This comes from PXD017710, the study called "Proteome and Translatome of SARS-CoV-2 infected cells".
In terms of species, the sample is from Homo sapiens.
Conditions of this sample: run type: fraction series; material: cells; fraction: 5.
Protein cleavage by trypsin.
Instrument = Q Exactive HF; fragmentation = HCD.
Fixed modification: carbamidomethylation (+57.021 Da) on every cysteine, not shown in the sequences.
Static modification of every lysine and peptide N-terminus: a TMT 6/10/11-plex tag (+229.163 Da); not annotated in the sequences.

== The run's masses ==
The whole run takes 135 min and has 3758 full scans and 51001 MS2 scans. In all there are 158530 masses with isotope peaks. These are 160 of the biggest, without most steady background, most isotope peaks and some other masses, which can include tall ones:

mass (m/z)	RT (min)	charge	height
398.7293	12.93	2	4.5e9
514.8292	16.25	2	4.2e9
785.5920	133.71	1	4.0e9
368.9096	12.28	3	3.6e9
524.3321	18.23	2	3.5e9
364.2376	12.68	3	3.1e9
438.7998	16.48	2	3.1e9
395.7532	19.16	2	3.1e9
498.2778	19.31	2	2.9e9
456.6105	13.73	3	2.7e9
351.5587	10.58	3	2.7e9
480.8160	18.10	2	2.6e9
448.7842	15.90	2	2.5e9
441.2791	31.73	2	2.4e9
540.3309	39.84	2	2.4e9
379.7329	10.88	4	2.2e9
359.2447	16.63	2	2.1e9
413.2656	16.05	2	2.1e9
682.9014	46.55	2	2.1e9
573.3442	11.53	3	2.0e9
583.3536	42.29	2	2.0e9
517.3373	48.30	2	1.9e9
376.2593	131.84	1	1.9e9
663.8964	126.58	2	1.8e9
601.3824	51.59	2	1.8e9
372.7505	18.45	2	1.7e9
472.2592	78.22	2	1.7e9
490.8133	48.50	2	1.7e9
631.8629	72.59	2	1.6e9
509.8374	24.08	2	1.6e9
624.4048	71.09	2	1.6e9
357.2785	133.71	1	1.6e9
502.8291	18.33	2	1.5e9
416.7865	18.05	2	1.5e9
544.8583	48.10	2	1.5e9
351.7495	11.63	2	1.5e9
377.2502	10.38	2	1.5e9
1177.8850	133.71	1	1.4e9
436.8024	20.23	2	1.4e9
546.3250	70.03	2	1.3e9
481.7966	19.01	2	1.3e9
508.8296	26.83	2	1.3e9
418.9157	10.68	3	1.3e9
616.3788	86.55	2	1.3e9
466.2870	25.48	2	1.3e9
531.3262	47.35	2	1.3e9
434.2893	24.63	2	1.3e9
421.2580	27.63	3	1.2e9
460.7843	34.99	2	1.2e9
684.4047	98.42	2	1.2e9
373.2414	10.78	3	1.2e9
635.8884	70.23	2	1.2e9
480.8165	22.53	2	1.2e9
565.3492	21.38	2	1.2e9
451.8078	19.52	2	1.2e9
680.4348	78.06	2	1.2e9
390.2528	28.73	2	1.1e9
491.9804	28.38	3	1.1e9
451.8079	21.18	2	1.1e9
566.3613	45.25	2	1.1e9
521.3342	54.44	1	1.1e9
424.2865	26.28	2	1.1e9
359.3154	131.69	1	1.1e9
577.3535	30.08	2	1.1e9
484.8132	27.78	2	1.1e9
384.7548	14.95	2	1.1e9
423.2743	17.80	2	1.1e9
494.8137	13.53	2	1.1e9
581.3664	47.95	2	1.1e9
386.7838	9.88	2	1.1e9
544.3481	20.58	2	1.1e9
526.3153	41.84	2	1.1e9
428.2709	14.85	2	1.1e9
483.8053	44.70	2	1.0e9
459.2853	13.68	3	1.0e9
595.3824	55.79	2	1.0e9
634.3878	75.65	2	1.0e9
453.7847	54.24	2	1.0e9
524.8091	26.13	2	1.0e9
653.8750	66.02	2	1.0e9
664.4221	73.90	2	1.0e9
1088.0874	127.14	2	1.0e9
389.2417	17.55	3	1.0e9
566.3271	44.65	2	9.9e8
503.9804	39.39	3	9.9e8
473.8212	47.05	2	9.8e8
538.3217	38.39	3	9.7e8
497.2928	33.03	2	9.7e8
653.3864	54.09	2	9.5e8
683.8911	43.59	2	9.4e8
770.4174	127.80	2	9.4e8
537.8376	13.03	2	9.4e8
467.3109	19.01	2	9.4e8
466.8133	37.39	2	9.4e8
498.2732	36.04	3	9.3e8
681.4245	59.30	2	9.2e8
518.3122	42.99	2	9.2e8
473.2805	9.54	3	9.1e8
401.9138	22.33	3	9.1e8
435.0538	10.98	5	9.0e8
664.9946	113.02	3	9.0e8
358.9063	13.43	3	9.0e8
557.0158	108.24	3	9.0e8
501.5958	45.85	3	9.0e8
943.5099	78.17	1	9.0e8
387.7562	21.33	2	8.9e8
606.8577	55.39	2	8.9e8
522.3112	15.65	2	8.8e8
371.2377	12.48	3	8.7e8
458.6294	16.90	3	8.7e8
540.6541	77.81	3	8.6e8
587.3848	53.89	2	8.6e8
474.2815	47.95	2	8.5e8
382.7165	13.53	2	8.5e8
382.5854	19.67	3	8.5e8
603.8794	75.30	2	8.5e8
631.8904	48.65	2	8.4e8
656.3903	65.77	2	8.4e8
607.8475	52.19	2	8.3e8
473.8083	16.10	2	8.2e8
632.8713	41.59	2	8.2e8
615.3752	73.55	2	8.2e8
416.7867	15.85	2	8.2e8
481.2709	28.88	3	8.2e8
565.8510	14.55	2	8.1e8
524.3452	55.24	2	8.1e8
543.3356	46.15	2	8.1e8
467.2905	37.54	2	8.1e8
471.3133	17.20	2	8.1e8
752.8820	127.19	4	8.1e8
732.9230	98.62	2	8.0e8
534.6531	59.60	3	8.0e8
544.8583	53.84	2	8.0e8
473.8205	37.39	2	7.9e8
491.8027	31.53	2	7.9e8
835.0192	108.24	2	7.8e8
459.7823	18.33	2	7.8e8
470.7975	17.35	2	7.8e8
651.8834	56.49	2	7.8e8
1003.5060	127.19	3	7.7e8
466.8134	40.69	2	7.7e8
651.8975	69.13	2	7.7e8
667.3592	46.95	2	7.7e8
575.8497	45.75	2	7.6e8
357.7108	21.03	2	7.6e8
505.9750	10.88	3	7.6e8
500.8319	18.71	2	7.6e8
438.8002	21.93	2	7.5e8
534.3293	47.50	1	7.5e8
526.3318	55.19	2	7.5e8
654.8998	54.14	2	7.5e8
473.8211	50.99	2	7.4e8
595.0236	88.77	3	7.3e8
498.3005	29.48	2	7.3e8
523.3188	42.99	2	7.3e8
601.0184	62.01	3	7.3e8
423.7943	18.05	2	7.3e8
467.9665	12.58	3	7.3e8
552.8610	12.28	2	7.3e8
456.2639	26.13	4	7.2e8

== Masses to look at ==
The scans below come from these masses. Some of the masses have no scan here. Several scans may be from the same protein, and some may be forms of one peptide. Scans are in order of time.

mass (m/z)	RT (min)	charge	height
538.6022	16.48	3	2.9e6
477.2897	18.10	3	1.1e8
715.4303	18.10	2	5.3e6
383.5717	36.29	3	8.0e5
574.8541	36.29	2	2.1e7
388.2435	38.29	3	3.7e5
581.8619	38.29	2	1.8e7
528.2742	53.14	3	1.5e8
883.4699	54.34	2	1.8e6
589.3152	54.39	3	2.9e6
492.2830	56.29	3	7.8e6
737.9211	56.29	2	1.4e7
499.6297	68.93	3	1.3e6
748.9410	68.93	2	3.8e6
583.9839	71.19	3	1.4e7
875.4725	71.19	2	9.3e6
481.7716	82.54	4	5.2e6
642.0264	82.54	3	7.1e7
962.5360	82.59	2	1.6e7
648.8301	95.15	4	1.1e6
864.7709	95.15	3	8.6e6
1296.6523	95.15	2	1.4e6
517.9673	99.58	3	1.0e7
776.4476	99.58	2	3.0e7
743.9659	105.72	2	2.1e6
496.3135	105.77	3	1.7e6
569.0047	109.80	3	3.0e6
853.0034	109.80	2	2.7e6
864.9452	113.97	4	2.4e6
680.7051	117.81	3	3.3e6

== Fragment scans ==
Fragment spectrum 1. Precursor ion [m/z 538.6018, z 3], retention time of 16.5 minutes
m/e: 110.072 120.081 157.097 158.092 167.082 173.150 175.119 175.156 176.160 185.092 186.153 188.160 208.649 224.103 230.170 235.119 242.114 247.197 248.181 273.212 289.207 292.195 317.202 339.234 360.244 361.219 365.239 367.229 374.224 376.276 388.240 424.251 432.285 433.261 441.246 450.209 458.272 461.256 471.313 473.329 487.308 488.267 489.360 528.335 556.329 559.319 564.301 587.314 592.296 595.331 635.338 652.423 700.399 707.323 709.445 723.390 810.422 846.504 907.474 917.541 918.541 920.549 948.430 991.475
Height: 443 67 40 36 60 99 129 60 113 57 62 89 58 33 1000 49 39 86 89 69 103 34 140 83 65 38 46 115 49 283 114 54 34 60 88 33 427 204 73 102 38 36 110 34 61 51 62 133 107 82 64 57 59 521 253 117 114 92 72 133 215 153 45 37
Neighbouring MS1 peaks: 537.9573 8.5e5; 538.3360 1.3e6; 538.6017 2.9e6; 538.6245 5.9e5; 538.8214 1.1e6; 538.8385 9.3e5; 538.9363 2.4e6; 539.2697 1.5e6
Peak labels: y(1) (175.119), y(3) (361.219), y(4) (458.272), y(5) (595.331), y(7) (723.390), y(8) (810.422), y(9) (907.474), b(1) (317.202), b(2) (374.224), b(3) (461.256), b(4) (592.296), b(5) (707.323), b(8) (948.430), y(1)-NH3 (158.092), y(4)-NH3 (441.246), a(1) (289.207), a(3) (433.261), a(4) (564.301), internal PSG-H2O (224.103), internal PSG (242.114), internal PSGAH (450.209), imm(H) (110.072), whole tag (230.170)
Candidates, best first:
- SGSMDPSGAHPSVR 0.99

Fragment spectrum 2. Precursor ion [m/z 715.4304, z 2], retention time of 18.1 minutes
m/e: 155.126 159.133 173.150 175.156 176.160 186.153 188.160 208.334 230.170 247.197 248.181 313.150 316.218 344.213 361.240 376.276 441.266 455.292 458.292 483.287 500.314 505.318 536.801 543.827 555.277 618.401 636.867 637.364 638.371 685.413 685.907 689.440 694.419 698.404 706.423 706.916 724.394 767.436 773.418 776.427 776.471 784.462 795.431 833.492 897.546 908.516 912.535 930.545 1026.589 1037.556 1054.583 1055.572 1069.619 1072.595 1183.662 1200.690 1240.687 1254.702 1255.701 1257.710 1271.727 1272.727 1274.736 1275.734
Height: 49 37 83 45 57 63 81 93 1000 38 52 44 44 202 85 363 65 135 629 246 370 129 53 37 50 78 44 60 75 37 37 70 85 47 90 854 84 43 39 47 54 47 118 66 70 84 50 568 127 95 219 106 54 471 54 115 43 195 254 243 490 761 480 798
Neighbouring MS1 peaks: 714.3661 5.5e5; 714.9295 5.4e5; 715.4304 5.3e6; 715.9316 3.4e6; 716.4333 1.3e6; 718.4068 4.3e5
Peak labels: y(1) (376.276), y(2) (505.318), y(3) (618.401), y(4) (689.440), y(5) (776.471), y(6) (833.492), y(7) (930.545), y(8)²⁺ (543.827), b(1) (344.213), b(2) (500.314), b(8) (1054.583), y(7)-H2O (912.535), y(8)-NH3 (1069.619), b(2)-NH3 (483.287), b(4)-NH3 (637.364), b(5)-NH3 (724.394), b(6)-NH3 (795.431), b(7)-NH3 (908.516), b(8)-NH3 (1037.556), a(1) (316.218), a(8) (1026.589), parent-H2O²⁺ (706.423), parent-NH3²⁺ (706.916), internal PGSA (313.150), internal PGSALE (555.277), whole tag (230.170)
Candidates, best first:
- NRPGSALEK 0.99

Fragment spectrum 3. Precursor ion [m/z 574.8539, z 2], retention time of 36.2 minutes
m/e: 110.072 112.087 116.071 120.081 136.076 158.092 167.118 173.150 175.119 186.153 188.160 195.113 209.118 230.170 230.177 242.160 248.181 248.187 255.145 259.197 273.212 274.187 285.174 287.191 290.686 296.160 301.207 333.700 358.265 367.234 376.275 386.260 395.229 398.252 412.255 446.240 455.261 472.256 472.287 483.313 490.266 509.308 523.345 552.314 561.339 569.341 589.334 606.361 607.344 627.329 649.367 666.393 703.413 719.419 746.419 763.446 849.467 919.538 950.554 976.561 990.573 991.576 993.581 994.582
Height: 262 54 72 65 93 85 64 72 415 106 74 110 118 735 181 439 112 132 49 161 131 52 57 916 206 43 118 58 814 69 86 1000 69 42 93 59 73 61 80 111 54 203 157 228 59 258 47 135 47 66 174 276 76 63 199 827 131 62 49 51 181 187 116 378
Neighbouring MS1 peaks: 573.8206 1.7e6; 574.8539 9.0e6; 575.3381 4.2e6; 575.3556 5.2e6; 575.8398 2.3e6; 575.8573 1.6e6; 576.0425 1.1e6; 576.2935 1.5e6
Peak labels: y(1) (175.119), y(2) (274.187), y(4) (472.287), y(5) (569.341), y(5)²⁺ (285.174), y(6) (666.393), y(6)²⁺ (333.700), y(7) (763.446), b(1) (287.191), b(2) (386.260), b(3) (483.313), y(1)-NH3 (158.092), y(4)-NH3 (455.261), y(5)-NH3 (552.314), y(6)-NH3 (649.367), y(7)-NH3 (746.419), a(1) (259.197), a(2) (358.265), internal PP-CO (167.118), internal PP (195.113), internal PPT (296.160), internal PPTV (395.229), internal PPPPT (490.266), internal PPPPTV (589.334), imm(R-NH3) (112.087), whole tag (230.170)
Candidates, best first:
- GVPPPPTVR 0.99

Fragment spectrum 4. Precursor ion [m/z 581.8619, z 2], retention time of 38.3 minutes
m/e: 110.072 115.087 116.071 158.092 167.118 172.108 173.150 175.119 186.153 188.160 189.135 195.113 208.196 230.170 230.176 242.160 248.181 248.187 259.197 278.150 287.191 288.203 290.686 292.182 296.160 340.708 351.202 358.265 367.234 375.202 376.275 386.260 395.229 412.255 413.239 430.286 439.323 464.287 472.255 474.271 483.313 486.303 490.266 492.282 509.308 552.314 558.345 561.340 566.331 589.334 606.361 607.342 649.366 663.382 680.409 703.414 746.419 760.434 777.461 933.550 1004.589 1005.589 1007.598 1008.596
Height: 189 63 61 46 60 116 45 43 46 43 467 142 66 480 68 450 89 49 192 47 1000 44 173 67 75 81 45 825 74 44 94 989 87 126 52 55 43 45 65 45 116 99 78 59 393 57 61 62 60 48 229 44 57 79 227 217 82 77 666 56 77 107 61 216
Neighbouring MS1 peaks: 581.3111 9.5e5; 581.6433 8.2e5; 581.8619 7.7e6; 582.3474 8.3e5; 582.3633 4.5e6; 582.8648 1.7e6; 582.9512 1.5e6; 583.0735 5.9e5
Relative to scan 3, this peptide measures about 14.02 Da heavier. Shared peaks include scan 3's b(1), b(2) and b(3). Moved by the same mass, divided by the ion's charge: scan 3's y(1) to 189.135, y(2) to 288.203, y(4) to 486.303, y(5)²⁺ to 292.182, y(6) to 680.409.
Peak labels: y(1) (189.135), y(2) (288.203), y(4) (486.303), y(5)²⁺ (292.182), y(6) (680.409), y(6)²⁺ (340.708), y(7) (777.461), b(1) (287.191), b(2) (386.260), b(3) (483.313), y(1)-NH3 (172.108), y(5)-NH3 (566.331), y(6)-NH3 (663.382), y(7)-NH3 (760.434), a(1) (259.197), a(2) (358.265), internal PP-CO (167.118), internal PP (195.113), internal PPT-H2O (278.150), internal PPT (296.160), internal PPTV (395.229), internal PPPPT (490.266), internal PPPTV (492.282), internal PPPPTV (589.334), whole tag (230.170)
Candidates, best first:
- GVPPPPTVR(+14.02) 0.90

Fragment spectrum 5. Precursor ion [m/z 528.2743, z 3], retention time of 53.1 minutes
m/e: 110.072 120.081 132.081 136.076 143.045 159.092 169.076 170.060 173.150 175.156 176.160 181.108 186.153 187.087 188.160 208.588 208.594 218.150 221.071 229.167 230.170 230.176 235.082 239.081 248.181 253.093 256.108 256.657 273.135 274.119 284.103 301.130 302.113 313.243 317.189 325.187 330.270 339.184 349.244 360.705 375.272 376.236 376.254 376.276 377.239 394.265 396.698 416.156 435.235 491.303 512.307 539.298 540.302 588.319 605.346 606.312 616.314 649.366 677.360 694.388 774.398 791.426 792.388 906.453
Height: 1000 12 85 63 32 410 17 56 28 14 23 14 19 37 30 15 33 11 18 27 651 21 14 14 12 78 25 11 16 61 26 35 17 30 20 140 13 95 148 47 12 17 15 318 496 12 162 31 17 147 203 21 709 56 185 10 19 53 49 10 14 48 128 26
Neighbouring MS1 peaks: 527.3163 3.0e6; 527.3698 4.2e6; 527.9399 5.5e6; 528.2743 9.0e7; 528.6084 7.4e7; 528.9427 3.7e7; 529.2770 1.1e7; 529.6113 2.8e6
Peak labels: y(1) (376.276), y(2) (491.303), y(3) (605.346), y(4) (791.426), y(5) (906.453), b(1) (377.239), b(2) (540.302), b(3) (677.360), b(3)²⁺ (339.184), b(4) (792.388), b(4)²⁺ (396.698), y(3)-NH3 (588.319), y(4)-NH3 (774.398), a(1) (349.244), a(2) (512.307), a(3) (649.366), internal HD (253.093), internal YH-CO (273.135), internal DW-CO (274.119), internal YH (301.130), internal DW (302.113), internal YHD (416.156), imm(H) (110.072), imm(F) (120.081), imm(Y) (136.076), imm(W) (159.092), whole tag (230.170)
Candidates, best first:
- FYHDWNDK 0.99

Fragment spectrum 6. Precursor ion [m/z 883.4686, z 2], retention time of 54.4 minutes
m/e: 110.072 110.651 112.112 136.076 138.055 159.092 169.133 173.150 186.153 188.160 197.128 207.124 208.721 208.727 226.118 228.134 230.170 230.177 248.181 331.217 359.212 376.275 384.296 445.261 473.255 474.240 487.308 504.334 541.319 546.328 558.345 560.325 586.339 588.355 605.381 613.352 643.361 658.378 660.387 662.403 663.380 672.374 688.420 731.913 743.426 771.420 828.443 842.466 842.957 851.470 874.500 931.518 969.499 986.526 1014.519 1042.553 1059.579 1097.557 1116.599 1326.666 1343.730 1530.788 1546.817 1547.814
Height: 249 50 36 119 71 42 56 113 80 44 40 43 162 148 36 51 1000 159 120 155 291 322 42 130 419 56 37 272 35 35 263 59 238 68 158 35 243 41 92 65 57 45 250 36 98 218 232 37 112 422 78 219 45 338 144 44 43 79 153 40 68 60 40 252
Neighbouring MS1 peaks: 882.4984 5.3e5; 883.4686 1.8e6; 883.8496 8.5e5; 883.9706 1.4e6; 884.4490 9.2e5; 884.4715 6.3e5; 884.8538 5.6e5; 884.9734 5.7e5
Peak labels: y(1) (376.275), y(2) (504.334), y(3) (605.381), b(1) (359.212), b(2) (473.255), b(3) (586.339), b(4) (643.361), b(5) (771.420), b(6) (828.443), b(7) (1014.519), y(2)-NH3 (487.308), y(3)-NH3 (588.355), y(4)-CH4SO (688.420), y(5)-CH4SO (874.500), y(6)-CH4SO (931.518), y(7)-CH4SO (1059.579), y(8)-CH4SO (1116.599), y(10)-CH4SO (1343.730), b(8)-CH4SO (1097.557), b(10)-CH4SO (1326.666), a(1) (331.217), a(2) (445.261), a(3) (558.345), a(5) (743.426), a(7) (986.526), parent-CH4SO²⁺ (851.470), imm(W) (159.092), whole tag (230.170)
Candidates, best first:
- ENLGQGWM(+15.99)TQK 0.99

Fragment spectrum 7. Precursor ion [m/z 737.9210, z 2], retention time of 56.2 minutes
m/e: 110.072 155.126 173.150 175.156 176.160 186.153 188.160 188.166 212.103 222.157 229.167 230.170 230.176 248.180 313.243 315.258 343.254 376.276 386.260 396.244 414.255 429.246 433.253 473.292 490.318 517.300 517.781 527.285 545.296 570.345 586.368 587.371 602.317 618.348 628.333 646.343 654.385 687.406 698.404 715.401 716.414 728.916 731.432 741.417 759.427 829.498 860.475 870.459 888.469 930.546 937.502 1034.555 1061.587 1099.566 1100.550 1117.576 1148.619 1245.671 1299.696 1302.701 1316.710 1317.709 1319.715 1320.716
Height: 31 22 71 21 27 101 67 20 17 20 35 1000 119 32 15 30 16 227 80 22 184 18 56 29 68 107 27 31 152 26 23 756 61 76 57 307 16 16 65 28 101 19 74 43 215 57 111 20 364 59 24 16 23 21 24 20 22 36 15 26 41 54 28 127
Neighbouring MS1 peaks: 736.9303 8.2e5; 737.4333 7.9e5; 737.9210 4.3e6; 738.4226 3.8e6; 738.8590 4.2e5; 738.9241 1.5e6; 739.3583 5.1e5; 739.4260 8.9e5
Peak labels: y(1) (376.276), y(2) (490.318), y(3) (587.371), y(4) (716.414), y(5) (829.498), y(6) (930.546), y(7) (1061.587), y(8) (1148.619), b(2) (414.255), b(3) (545.296), b(4) (646.343), b(5) (759.427), b(6) (888.469), b(8) (1099.566), y(2)-NH3 (473.292), y(3)-NH3 (570.345), y(4)-H2O (698.404), b(2)-H2O (396.244), b(3)-H2O (527.285), b(4)-H2O (628.333), b(5)-H2O (741.417), b(6)-H2O (870.459), a(2) (386.260), a(3) (517.300), a(4) (618.348), a(5) (731.432), a(6) (860.475), parent-H2O²⁺ (728.916), internal PN (212.103), whole tag (230.170)
Candidates, best first:
- PSMTLEPNK 0.99

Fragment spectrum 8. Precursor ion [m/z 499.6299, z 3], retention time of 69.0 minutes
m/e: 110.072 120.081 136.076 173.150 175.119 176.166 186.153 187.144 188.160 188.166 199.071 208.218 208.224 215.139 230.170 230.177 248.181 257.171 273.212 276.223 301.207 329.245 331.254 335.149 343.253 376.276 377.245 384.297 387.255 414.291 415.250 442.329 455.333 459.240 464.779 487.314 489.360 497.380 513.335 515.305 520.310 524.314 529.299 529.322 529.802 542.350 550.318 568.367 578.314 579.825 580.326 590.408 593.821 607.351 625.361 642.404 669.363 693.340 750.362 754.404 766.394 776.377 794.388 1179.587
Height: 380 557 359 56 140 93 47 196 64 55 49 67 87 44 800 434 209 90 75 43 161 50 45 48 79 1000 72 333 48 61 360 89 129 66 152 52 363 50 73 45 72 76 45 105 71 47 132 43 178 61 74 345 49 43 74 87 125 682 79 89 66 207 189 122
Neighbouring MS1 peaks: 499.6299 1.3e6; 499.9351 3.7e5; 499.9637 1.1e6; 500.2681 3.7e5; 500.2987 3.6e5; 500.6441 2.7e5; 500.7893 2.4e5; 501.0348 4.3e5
Peak labels: y(1) (376.276), y(2) (489.360), y(3) (590.408), b(1) (301.207), b(2) (415.250), b(3) (578.314), b(4) (693.340), b(5) (794.388), b(5)-H2O (776.377), a(1) (273.212), a(2) (387.255), a(3) (550.318), a(5) (766.394), internal TL-CO (187.144), internal TL (215.139), imm(Y) (136.076), whole tag (230.170)
Candidates, best first:
- ANYDTLTLK 0.99

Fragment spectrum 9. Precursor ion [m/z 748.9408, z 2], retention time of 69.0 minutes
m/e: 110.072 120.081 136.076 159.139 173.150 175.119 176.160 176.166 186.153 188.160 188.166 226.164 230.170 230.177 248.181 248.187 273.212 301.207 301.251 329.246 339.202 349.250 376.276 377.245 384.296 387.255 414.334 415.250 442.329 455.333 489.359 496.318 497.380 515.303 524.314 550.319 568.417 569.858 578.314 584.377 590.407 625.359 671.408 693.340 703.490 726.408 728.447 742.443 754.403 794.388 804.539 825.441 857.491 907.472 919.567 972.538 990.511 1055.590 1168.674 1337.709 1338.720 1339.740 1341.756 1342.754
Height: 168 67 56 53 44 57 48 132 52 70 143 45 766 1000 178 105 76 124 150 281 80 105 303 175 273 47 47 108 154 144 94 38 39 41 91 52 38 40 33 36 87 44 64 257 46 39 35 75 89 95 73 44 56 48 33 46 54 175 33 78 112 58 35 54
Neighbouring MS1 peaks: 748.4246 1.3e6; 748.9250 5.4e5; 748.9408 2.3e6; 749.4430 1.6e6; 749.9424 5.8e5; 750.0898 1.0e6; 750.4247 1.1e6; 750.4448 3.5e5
Same neutral mass as scan 8, in a different charge state and at about the same time. Recurring here: that scan's b(1), b(2), b(3), b(4), b(5), y(1), y(2) and y(3).
Peak labels: y(1) (376.276), y(2) (489.359), y(3) (590.407), y(4) (703.490), y(5) (804.539), y(6) (919.567), b(1) (301.207), b(2) (415.250), b(3) (578.314), b(4) (693.340), b(5) (794.388), b(6) (907.472), b(7)-H2O (990.511), a(1) (273.212), a(2) (387.255), a(3) (550.319), imm(Y) (136.076), whole tag (230.170)
Candidates, best first:
- ANYDTLTLK 0.99

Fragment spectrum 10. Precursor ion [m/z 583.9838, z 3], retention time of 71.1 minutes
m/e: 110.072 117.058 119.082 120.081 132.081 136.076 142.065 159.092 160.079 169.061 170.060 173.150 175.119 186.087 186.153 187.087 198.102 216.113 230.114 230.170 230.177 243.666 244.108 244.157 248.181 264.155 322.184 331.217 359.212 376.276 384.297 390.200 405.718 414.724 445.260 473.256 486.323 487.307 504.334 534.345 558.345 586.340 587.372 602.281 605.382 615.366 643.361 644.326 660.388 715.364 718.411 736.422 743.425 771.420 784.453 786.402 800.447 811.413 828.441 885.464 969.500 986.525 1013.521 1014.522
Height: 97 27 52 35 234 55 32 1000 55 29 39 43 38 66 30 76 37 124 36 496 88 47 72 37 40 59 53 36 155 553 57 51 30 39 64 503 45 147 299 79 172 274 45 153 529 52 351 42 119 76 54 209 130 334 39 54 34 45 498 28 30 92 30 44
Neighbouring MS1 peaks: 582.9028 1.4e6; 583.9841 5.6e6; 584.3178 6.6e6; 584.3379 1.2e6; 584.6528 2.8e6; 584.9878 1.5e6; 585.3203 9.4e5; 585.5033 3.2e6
Relative to scan 6, the neutral mass is about 15.99 Da lighter. The peaks in common include that scan's b(3), b(4), b(5), b(6), b(7), y(1), y(2) and y(3).
Peak labels: y(1) (376.276), y(2) (504.334), y(3) (605.382), y(4) (736.422), b(1) (359.212), b(2) (473.256), b(3) (586.340), b(4) (643.361), b(5) (771.420), b(6) (828.441), b(7) (1014.522), y(2)-H2O (486.323), y(2)-NH3 (487.307), y(2)-NH3²⁺ (244.157), y(3)-H2O (587.372), y(4)-H2O (718.411), b(6)-NH3 (811.413), a(1) (331.217), a(2) (445.260), a(3) (558.345), a(4) (615.366), a(5) (743.425), a(6) (800.447), a(7) (986.525), internal GQ (186.087), internal GW-CO (216.113), internal TQ (230.114), internal GW (244.108), imm(W) (159.092), whole tag (230.170)
Candidates, best first:
- ENLGQGWMTQK 0.99

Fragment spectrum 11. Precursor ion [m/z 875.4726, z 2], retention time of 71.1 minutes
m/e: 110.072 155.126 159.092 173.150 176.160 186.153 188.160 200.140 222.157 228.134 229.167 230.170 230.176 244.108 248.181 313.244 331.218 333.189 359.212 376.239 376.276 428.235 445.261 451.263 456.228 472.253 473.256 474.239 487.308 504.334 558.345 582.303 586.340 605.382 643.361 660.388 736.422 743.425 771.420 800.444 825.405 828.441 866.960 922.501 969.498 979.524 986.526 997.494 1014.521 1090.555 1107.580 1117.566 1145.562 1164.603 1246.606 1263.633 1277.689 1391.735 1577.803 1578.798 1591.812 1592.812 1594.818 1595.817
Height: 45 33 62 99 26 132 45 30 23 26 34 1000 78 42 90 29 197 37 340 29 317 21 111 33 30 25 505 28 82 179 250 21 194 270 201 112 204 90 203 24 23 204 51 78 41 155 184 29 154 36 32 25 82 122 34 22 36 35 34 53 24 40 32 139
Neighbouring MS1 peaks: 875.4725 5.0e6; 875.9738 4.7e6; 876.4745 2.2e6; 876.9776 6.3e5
The same neutral mass as scan 10, at another charge and at about the same time. The peaks in common include scan 10's b(4), b(5), b(6), b(7), y(1), y(2), y(3) and y(4).
Peak labels: y(1) (376.276), y(2) (504.334), y(3) (605.382), y(4) (736.422), y(5) (922.501), y(6) (979.524), y(7) (1107.580), y(8) (1164.603), y(9) (1277.689), y(10) (1391.735), b(1) (359.212), b(2) (473.256), b(3) (586.340), b(4) (643.361), b(5) (771.420), b(6) (828.441), b(7) (1014.521), b(8) (1145.562), b(9) (1246.606), y(2)-NH3 (487.308), y(7)-NH3 (1090.555), b(2)-NH3 (456.228), b(7)-NH3 (997.494), a(1) (331.218), a(2) (445.261), a(3) (558.345), a(5) (743.425), a(6) (800.444), a(7) (986.526), a(8) (1117.566), parent-NH3²⁺ (866.960), internal NL-CO (200.140), internal NL (228.134), internal GW (244.108), imm(W) (159.092), whole tag (230.170)
Candidates, best first:
- ENLGQGWMTQK 0.99

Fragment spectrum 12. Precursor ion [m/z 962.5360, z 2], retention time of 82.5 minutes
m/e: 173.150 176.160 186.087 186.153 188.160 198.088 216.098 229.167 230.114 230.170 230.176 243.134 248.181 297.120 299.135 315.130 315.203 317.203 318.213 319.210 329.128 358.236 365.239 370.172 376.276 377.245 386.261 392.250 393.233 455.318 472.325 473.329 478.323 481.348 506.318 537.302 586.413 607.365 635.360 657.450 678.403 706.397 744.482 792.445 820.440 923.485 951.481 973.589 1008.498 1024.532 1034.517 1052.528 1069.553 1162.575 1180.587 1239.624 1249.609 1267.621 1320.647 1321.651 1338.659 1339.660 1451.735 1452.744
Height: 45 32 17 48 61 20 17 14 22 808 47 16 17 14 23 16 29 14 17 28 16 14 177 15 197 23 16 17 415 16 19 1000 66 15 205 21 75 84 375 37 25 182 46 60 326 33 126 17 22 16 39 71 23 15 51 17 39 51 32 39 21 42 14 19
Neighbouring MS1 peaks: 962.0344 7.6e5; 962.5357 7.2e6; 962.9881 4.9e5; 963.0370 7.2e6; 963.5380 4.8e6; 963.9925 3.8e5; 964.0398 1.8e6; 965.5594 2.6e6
Peak labels: y(1) (376.276), y(2) (473.329), y(3) (586.413), y(4) (657.450), y(5) (744.482), y(7) (973.589), b(1) (393.233), b(2) (506.318), b(3) (635.360), b(4) (706.397), b(5) (820.440), b(6) (951.481), b(7) (1052.528), b(8) (1180.587), b(9) (1267.621), b(10) (1338.659), b(11) (1451.735), y(2)-H2O (455.318), b(7)-H2O (1034.517), b(8)-H2O (1162.575), b(9)-H2O (1249.609), b(10)-H2O (1320.647), a(1) (365.239), a(2) (478.323), a(3) (607.365), a(4) (678.403), a(5) (792.445), a(6) (923.485), a(7) (1024.532), a(9) (1239.624), internal AN (186.087), internal QS-H2O (198.088), internal QS (216.098), internal TQ (230.114), internal LE (243.134), internal EAN-H2O (297.120), internal EAN (315.130), whole tag (230.170), b(10)-H2O 13C (1321.651), b(11) 13C (1452.744)
Candidates, best first:
- YLEANMTQSALPK 0.99

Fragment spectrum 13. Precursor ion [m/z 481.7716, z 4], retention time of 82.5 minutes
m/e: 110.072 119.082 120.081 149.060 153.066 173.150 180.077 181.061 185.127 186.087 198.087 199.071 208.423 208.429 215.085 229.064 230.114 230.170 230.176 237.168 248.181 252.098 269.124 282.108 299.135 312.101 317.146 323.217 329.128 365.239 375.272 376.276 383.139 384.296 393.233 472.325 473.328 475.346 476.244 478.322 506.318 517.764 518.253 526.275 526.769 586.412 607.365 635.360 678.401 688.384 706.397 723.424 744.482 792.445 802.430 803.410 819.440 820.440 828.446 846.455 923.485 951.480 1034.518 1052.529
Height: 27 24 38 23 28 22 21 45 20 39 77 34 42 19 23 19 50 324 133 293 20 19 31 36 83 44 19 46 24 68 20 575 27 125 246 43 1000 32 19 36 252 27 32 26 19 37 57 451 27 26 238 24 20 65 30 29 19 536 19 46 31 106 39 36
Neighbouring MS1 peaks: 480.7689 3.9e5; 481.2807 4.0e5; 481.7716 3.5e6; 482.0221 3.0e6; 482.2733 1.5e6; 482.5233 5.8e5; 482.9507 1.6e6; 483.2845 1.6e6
Same neutral mass as scan 12, in a different charge state and at about the same time. Recurring here: scan 12's b(4), b(5), b(6), b(7), y(1), y(2), y(3) and y(5).
Peak labels: y(1) (376.276), y(2) (473.328), y(2)²⁺ (237.168), y(3) (586.412), y(5) (744.482), b(1) (393.233), b(2) (506.318), b(3) (635.360), b(4) (706.397), b(5) (820.440), b(6) (951.480), b(7) (1052.529), b(4)-H2O (688.384), b(5)-H2O (802.430), b(5)-NH3 (803.410), b(7)-H2O (1034.518), a(1) (365.239), a(2) (478.322), a(3) (607.365), a(4) (678.401), a(5) (792.445), a(6) (923.485), internal AL (185.127), internal AN (186.087), internal TQ (230.114), internal TQS-H2O (299.135), internal TQS (317.146), whole tag (230.170)
Candidates, best first:
- YLEANMTQSALPK 0.99

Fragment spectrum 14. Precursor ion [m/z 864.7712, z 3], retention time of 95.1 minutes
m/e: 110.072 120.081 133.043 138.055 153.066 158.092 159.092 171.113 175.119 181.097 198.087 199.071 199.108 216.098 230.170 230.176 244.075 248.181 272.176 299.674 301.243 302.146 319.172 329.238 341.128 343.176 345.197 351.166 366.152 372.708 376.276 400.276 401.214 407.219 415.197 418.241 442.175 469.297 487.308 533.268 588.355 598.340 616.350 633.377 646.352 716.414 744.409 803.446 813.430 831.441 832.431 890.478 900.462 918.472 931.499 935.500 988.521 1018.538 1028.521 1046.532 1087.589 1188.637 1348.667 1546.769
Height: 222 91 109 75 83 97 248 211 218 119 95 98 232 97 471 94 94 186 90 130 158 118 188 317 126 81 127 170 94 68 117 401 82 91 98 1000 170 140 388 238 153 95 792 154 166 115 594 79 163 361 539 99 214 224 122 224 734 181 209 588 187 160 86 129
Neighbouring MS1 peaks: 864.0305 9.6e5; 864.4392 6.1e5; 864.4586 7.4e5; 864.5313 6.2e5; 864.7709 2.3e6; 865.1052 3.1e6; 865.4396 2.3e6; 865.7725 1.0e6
Peak labels: y(1) (175.119), y(3) (319.172), y(4) (418.241), y(5) (533.268), y(6) (646.352), y(7) (832.431), y(8) (931.499), y(9) (988.521), y(10) (1087.589), y(11) (1188.637), y(12) (1348.667), y(14) (1546.769), b(1) (329.238), b(2) (400.276), b(3) (487.308), b(4) (616.350), b(5) (744.409), b(6) (831.441), b(7) (918.472), b(8) (1046.532), y(1)-NH3 (158.092), y(3)-NH3 (302.146), y(4)-NH3 (401.214), b(3)-H2O (469.297), b(4)-H2O (598.340), b(6)-H2O (813.430), b(7)-H2O (900.462), b(8)-H2O (1028.521), a(1) (301.243), a(4) (588.355), a(5) (716.414), a(6) (803.446), a(7) (890.478), a(8) (1018.538), internal PT-CO (171.113), internal PT-H2O (181.097), internal QS-H2O (198.087), internal PT (199.108), internal QS (216.098), internal GVW (343.176), internal WID (415.197), imm(C(cam)) (133.043), imm(W) (159.092), whole tag (230.170)
Candidates, best first:
- VASEQSSQPTCTVGVWIDVGSR 0.99

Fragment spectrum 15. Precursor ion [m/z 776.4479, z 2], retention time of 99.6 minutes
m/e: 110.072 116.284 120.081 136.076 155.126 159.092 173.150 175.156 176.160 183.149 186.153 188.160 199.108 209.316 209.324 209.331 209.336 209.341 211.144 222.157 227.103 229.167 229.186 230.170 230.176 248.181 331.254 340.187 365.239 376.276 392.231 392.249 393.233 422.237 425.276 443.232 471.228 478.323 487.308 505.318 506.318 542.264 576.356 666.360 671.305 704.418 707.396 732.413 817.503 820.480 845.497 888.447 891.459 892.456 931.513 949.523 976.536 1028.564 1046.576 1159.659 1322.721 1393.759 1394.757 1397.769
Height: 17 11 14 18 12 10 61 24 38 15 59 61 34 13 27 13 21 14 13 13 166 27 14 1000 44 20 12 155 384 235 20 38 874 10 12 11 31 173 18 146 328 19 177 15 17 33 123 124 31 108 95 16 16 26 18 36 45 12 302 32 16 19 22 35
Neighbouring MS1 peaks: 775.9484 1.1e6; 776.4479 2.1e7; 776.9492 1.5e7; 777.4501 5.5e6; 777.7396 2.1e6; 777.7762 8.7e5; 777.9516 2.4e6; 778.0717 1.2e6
Peak labels: y(1) (376.276), y(2) (505.318), y(3) (576.356), y(4) (707.396), y(5) (820.480), y(6) (949.523), y(7) (1046.576), y(8) (1159.659), b(1) (393.233), b(2) (506.318), b(4) (732.413), b(5) (845.497), b(6) (976.536), y(2)-H2O (487.308), y(6)-H2O (931.513), y(7)-H2O (1028.564), a(1) (365.239), a(2) (478.323), a(4) (704.418), a(5) (817.503), internal LP-CO (183.149), internal PE-CO (199.108), internal LP (211.144), internal PE (227.103), internal LPE (340.187), internal PELM (471.228), internal PELMA (542.264), internal PELMAE (671.305), imm(Y) (136.076), whole tag (230.170)
Candidates, best first:
- YLPELMAEK 0.99

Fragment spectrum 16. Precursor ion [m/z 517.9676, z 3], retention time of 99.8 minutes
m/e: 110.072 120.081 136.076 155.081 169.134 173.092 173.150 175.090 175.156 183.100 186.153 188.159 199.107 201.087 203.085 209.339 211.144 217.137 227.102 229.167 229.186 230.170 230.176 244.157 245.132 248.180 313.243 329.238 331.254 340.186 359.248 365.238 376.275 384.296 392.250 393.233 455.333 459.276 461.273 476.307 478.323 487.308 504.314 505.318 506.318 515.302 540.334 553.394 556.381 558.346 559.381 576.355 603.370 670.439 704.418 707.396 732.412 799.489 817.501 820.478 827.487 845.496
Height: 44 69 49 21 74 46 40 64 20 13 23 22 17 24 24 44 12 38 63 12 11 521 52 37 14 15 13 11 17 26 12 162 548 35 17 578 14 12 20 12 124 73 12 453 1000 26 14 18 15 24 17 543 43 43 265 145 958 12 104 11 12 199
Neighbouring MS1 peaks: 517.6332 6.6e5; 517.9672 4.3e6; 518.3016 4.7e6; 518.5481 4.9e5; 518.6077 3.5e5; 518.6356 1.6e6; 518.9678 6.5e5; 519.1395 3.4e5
Same neutral mass as scan 15, in a different charge state and at about the same time. Shared peaks include that scan's b(2), b(4), b(5), y(1), y(2), y(3), y(4) and y(5).
Peak labels: y(1) (376.275), y(2) (505.318), y(3) (576.355), y(4) (707.396), y(5) (820.478), b(1) (393.233), b(2) (506.318), b(3) (603.370), b(4) (732.412), b(5) (845.496), y(1)-NH3 (359.248), y(2)-H2O (487.308), y(2)-H2O²⁺ (244.157), y(3)-H2O (558.346), b(5)-H2O (827.487), a(1) (365.238), a(2) (478.323), a(4) (704.418), a(5) (817.501), internal AE-CO (173.092), internal MA-CO (175.090), internal PE-CO (199.107), internal AE (201.087), internal MA (203.085), internal LP (211.144), internal LM-CO (217.137), internal PE (227.102), internal LM (245.132), internal LPE (340.186), imm(Y) (136.076), whole tag (230.170)
Candidates, best first:
- YLPELMAEK 0.99

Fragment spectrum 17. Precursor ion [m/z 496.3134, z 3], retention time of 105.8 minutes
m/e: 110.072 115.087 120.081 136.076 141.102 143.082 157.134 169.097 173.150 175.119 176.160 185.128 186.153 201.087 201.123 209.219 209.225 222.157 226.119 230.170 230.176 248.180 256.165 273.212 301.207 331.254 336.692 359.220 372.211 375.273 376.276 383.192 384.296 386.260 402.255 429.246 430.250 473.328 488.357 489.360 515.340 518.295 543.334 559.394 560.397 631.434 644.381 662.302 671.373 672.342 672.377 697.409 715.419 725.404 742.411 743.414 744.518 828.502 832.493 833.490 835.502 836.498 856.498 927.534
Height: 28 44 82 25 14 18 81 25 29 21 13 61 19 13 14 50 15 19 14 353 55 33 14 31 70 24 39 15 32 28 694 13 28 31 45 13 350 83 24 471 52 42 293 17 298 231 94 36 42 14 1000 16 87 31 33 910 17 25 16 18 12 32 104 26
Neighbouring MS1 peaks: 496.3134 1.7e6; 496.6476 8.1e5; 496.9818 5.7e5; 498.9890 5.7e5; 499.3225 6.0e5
Peak labels: y(1) (376.276), y(2) (489.360), y(3) (560.397), y(4) (631.434), y(5) (744.518), b(1) (301.207), b(2) (430.250), b(3) (543.334), b(4) (672.377), b(5) (743.414), b(6) (856.498), b(7) (927.534), b(5)-H2O (725.404), a(1) (273.212), a(2) (402.255), a(3) (515.340), a(4) (644.381), a(5) (715.419), a(6) (828.502), internal AA-CO (115.087), internal AA (143.082), internal AL-CO (157.134), internal AL (185.128), internal EA (201.087), internal ALA (256.165), whole tag (230.170)
Candidates, best first:
- AEIEALAALK 0.99

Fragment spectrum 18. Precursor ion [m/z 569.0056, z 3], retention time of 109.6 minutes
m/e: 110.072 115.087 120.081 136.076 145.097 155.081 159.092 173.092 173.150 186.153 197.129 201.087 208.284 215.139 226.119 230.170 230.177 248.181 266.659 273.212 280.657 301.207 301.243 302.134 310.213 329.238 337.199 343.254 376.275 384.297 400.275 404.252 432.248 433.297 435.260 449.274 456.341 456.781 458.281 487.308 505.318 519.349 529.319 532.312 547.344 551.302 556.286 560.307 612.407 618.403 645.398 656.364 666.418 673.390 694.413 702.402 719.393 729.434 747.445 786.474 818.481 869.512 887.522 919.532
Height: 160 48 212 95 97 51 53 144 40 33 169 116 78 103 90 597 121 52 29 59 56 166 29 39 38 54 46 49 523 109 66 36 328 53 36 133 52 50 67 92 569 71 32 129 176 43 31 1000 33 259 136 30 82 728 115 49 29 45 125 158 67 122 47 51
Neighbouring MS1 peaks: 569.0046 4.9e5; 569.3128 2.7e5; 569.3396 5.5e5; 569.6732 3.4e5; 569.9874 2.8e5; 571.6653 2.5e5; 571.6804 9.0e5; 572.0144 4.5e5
Peak labels: y(1) (376.275), y(2) (505.318), y(3) (618.403), y(4) (747.445), y(5) (818.481), y(6) (919.532), b(1) (301.207), b(2) (432.248), b(3) (560.307), b(4) (673.390), b(5) (786.474), b(6) (887.522), y(2)-H2O (487.308), y(4)-H2O (729.434), b(4)-NH3 (656.364), b(6)-H2O (869.512), a(1) (273.212), a(2) (404.252), a(3) (532.312), a(4) (645.398), internal TA-CO (145.097), internal TA-H2O (155.081), internal TA (173.092), internal LT-H2O (197.129), internal AE (201.087), internal LT (215.139), internal TAE (302.134), whole tag (230.170)
Candidates, best first:
- AMQLLTAEIEK 0.99

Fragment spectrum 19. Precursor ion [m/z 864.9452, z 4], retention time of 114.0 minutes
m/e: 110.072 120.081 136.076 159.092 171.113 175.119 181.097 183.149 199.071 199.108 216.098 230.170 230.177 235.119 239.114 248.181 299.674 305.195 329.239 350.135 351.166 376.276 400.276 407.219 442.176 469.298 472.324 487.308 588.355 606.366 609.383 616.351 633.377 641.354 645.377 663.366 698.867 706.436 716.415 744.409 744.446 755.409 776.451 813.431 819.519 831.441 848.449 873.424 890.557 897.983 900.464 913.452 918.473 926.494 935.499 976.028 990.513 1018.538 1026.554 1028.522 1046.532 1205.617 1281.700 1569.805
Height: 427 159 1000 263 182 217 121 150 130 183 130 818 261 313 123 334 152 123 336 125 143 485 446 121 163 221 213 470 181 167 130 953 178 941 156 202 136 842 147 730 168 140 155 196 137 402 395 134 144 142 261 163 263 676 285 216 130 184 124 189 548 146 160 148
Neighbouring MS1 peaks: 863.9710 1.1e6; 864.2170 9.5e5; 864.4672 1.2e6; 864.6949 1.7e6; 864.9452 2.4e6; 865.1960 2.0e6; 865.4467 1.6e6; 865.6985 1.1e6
Peak labels: y(1) (376.276), y(3) (606.366), y(9) (1281.700), y(9)²⁺ (641.354), y(10)²⁺ (698.867), y(11)²⁺ (755.409), y(12)²⁺ (848.449), y(13)²⁺ (897.983), y(14)²⁺ (926.494), y(15)²⁺ (976.028), y(16)²⁺ (1026.554), y(19)²⁺ (1205.617), b(1) (329.239), b(2) (400.276), b(3) (487.308), b(4) (616.351), b(5) (744.409), b(6) (831.441), b(7) (918.473), b(8) (1046.532), y(3)-H2O (588.355), b(3)-H2O (469.298), b(6)-H2O (813.431), b(7)-H2O (900.464), b(8)-H2O (1028.522), a(5) (716.415), a(8) (1018.538), internal PT-CO (171.113), internal PT-H2O (181.097), internal PT (199.108), internal QS (216.098), imm(F) (120.081), imm(W) (159.092), whole tag (230.170)
Candidates, best first:
- VASEQSSQPTCTVGVWIDVGSRFETEK as its M+1 isotope 0.99

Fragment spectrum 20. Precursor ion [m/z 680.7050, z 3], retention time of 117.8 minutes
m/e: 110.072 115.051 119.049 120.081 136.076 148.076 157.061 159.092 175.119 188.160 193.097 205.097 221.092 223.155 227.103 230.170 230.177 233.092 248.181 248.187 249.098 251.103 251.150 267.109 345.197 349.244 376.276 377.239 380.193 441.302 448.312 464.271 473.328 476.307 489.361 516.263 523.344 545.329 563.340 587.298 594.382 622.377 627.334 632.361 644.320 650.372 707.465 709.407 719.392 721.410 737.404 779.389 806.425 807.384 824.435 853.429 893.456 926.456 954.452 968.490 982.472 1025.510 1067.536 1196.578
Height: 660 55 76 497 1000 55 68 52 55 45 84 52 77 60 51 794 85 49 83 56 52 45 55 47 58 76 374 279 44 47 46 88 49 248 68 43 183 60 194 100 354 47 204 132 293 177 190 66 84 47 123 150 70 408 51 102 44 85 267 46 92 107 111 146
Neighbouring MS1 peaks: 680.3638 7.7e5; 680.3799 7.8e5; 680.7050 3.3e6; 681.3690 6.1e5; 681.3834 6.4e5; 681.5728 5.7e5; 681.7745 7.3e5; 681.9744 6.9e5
Peak labels: y(1) (376.276), y(2) (523.344), y(3) (594.382), y(4) (707.465), b(1) (345.197), b(3) (516.263), b(4) (587.298), b(5) (644.320), b(6) (807.384), b(7) (954.452), b(8) (1067.536), b(9) (1196.578), a(6) (779.389), a(7) (926.456), internal GY-CO (193.097), internal GY (221.092), internal HL-CO (223.155), internal EH-H2O (249.098), internal HL (251.150), internal EH (267.109), internal LEH (380.193), imm(H) (110.072), imm(F) (120.081), imm(Y) (136.076), whole tag (230.170)
Candidates, best first:
- N(+0.98)NGAGYFLEHLAFK 0.90
- NN(+0.98)GAGYFLEHLAFK 0.10
The doubt is over which residue is modified.

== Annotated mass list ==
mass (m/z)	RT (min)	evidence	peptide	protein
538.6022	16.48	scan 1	SGSMDPSGAHPSVR	KHDRBS1
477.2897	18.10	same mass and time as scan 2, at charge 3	NRPGSALEK	UQCRC1
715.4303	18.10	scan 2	NRPGSALEK	UQCRC1
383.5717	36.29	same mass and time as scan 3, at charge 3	GVPPPPTVR	KHDRBS1
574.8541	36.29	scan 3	GVPPPPTVR	KHDRBS1
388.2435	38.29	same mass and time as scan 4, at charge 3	GVPPPPTVR(+14.02)	KHDRBS1
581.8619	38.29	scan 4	GVPPPPTVR(+14.02)	KHDRBS1
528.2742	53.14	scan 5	FYHDWNDK	OLA1
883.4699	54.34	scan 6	ENLGQGWM(+15.99)TQK	EPHX1
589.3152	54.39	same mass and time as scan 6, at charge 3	ENLGQGWM(+15.99)TQK	EPHX1
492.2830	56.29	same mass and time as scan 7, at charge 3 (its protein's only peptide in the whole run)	PSMTLEPNK	CD276 (rests on one peptide)
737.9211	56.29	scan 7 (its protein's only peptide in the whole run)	PSMTLEPNK	CD276 (rests on one peptide)
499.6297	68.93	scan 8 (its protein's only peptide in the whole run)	ANYDTLTLK	ARMH3 (rests on one peptide)
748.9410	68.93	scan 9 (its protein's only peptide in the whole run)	ANYDTLTLK	ARMH3 (rests on one peptide)
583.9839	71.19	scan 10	ENLGQGWMTQK	EPHX1
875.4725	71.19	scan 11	ENLGQGWMTQK	EPHX1
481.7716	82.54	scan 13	YLEANMTQSALPK	OLA1
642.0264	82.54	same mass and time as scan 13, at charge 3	YLEANMTQSALPK	OLA1
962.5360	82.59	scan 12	YLEANMTQSALPK	OLA1
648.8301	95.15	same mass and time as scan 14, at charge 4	VASEQSSQPTCTVGVWIDVGSR	UQCRC1
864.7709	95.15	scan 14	VASEQSSQPTCTVGVWIDVGSR	UQCRC1
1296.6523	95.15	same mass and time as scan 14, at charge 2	VASEQSSQPTCTVGVWIDVGSR	UQCRC1
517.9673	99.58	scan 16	YLPELMAEK	KHDRBS1 (or a close relative)
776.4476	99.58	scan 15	YLPELMAEK	KHDRBS1 (or a close relative)
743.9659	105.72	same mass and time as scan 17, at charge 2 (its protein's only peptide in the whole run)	AEIEALAALK	KIF1C (rests on one peptide)
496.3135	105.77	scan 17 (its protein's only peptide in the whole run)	AEIEALAALK	KIF1C (rests on one peptide)
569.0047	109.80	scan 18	AMQLLTAEIEK	KHDRBS1
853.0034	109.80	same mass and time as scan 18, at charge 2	AMQLLTAEIEK	KHDRBS1
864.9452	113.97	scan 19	VASEQSSQPTCTVGVWIDVGSRFETEK as its M+1 isotope	UQCRC1
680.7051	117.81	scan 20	N(+0.98)NGAGYFLEHLAFK (site uncertain)	UQCRC1

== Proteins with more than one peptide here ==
- Scans 1, 3, 4, 15, 16 and 18: 4 peptides of KH domain-containing, RNA-binding, signal transduction-associated protein 1 (KHDRBS1, Q07666). These scans cover residues 18-31, 103-111, 121-131 and 332-340 of its 443 residues. 1 of the peptides could also come from a close relative.
- Scans 2, 14, 19 and 20: 4 peptides of Cytochrome b-c1 complex subunit 1, mitochondrial (UQCRC1, P31930). These scans cover residues 59-99 and 103-111 of its 480 residues.
- Scans 5, 12 and 13: 2 peptides of Obg-like ATPase 1 (OLA1, Q9NTK5). These scans cover residues 202-209 and 282-294 of its 396 residues.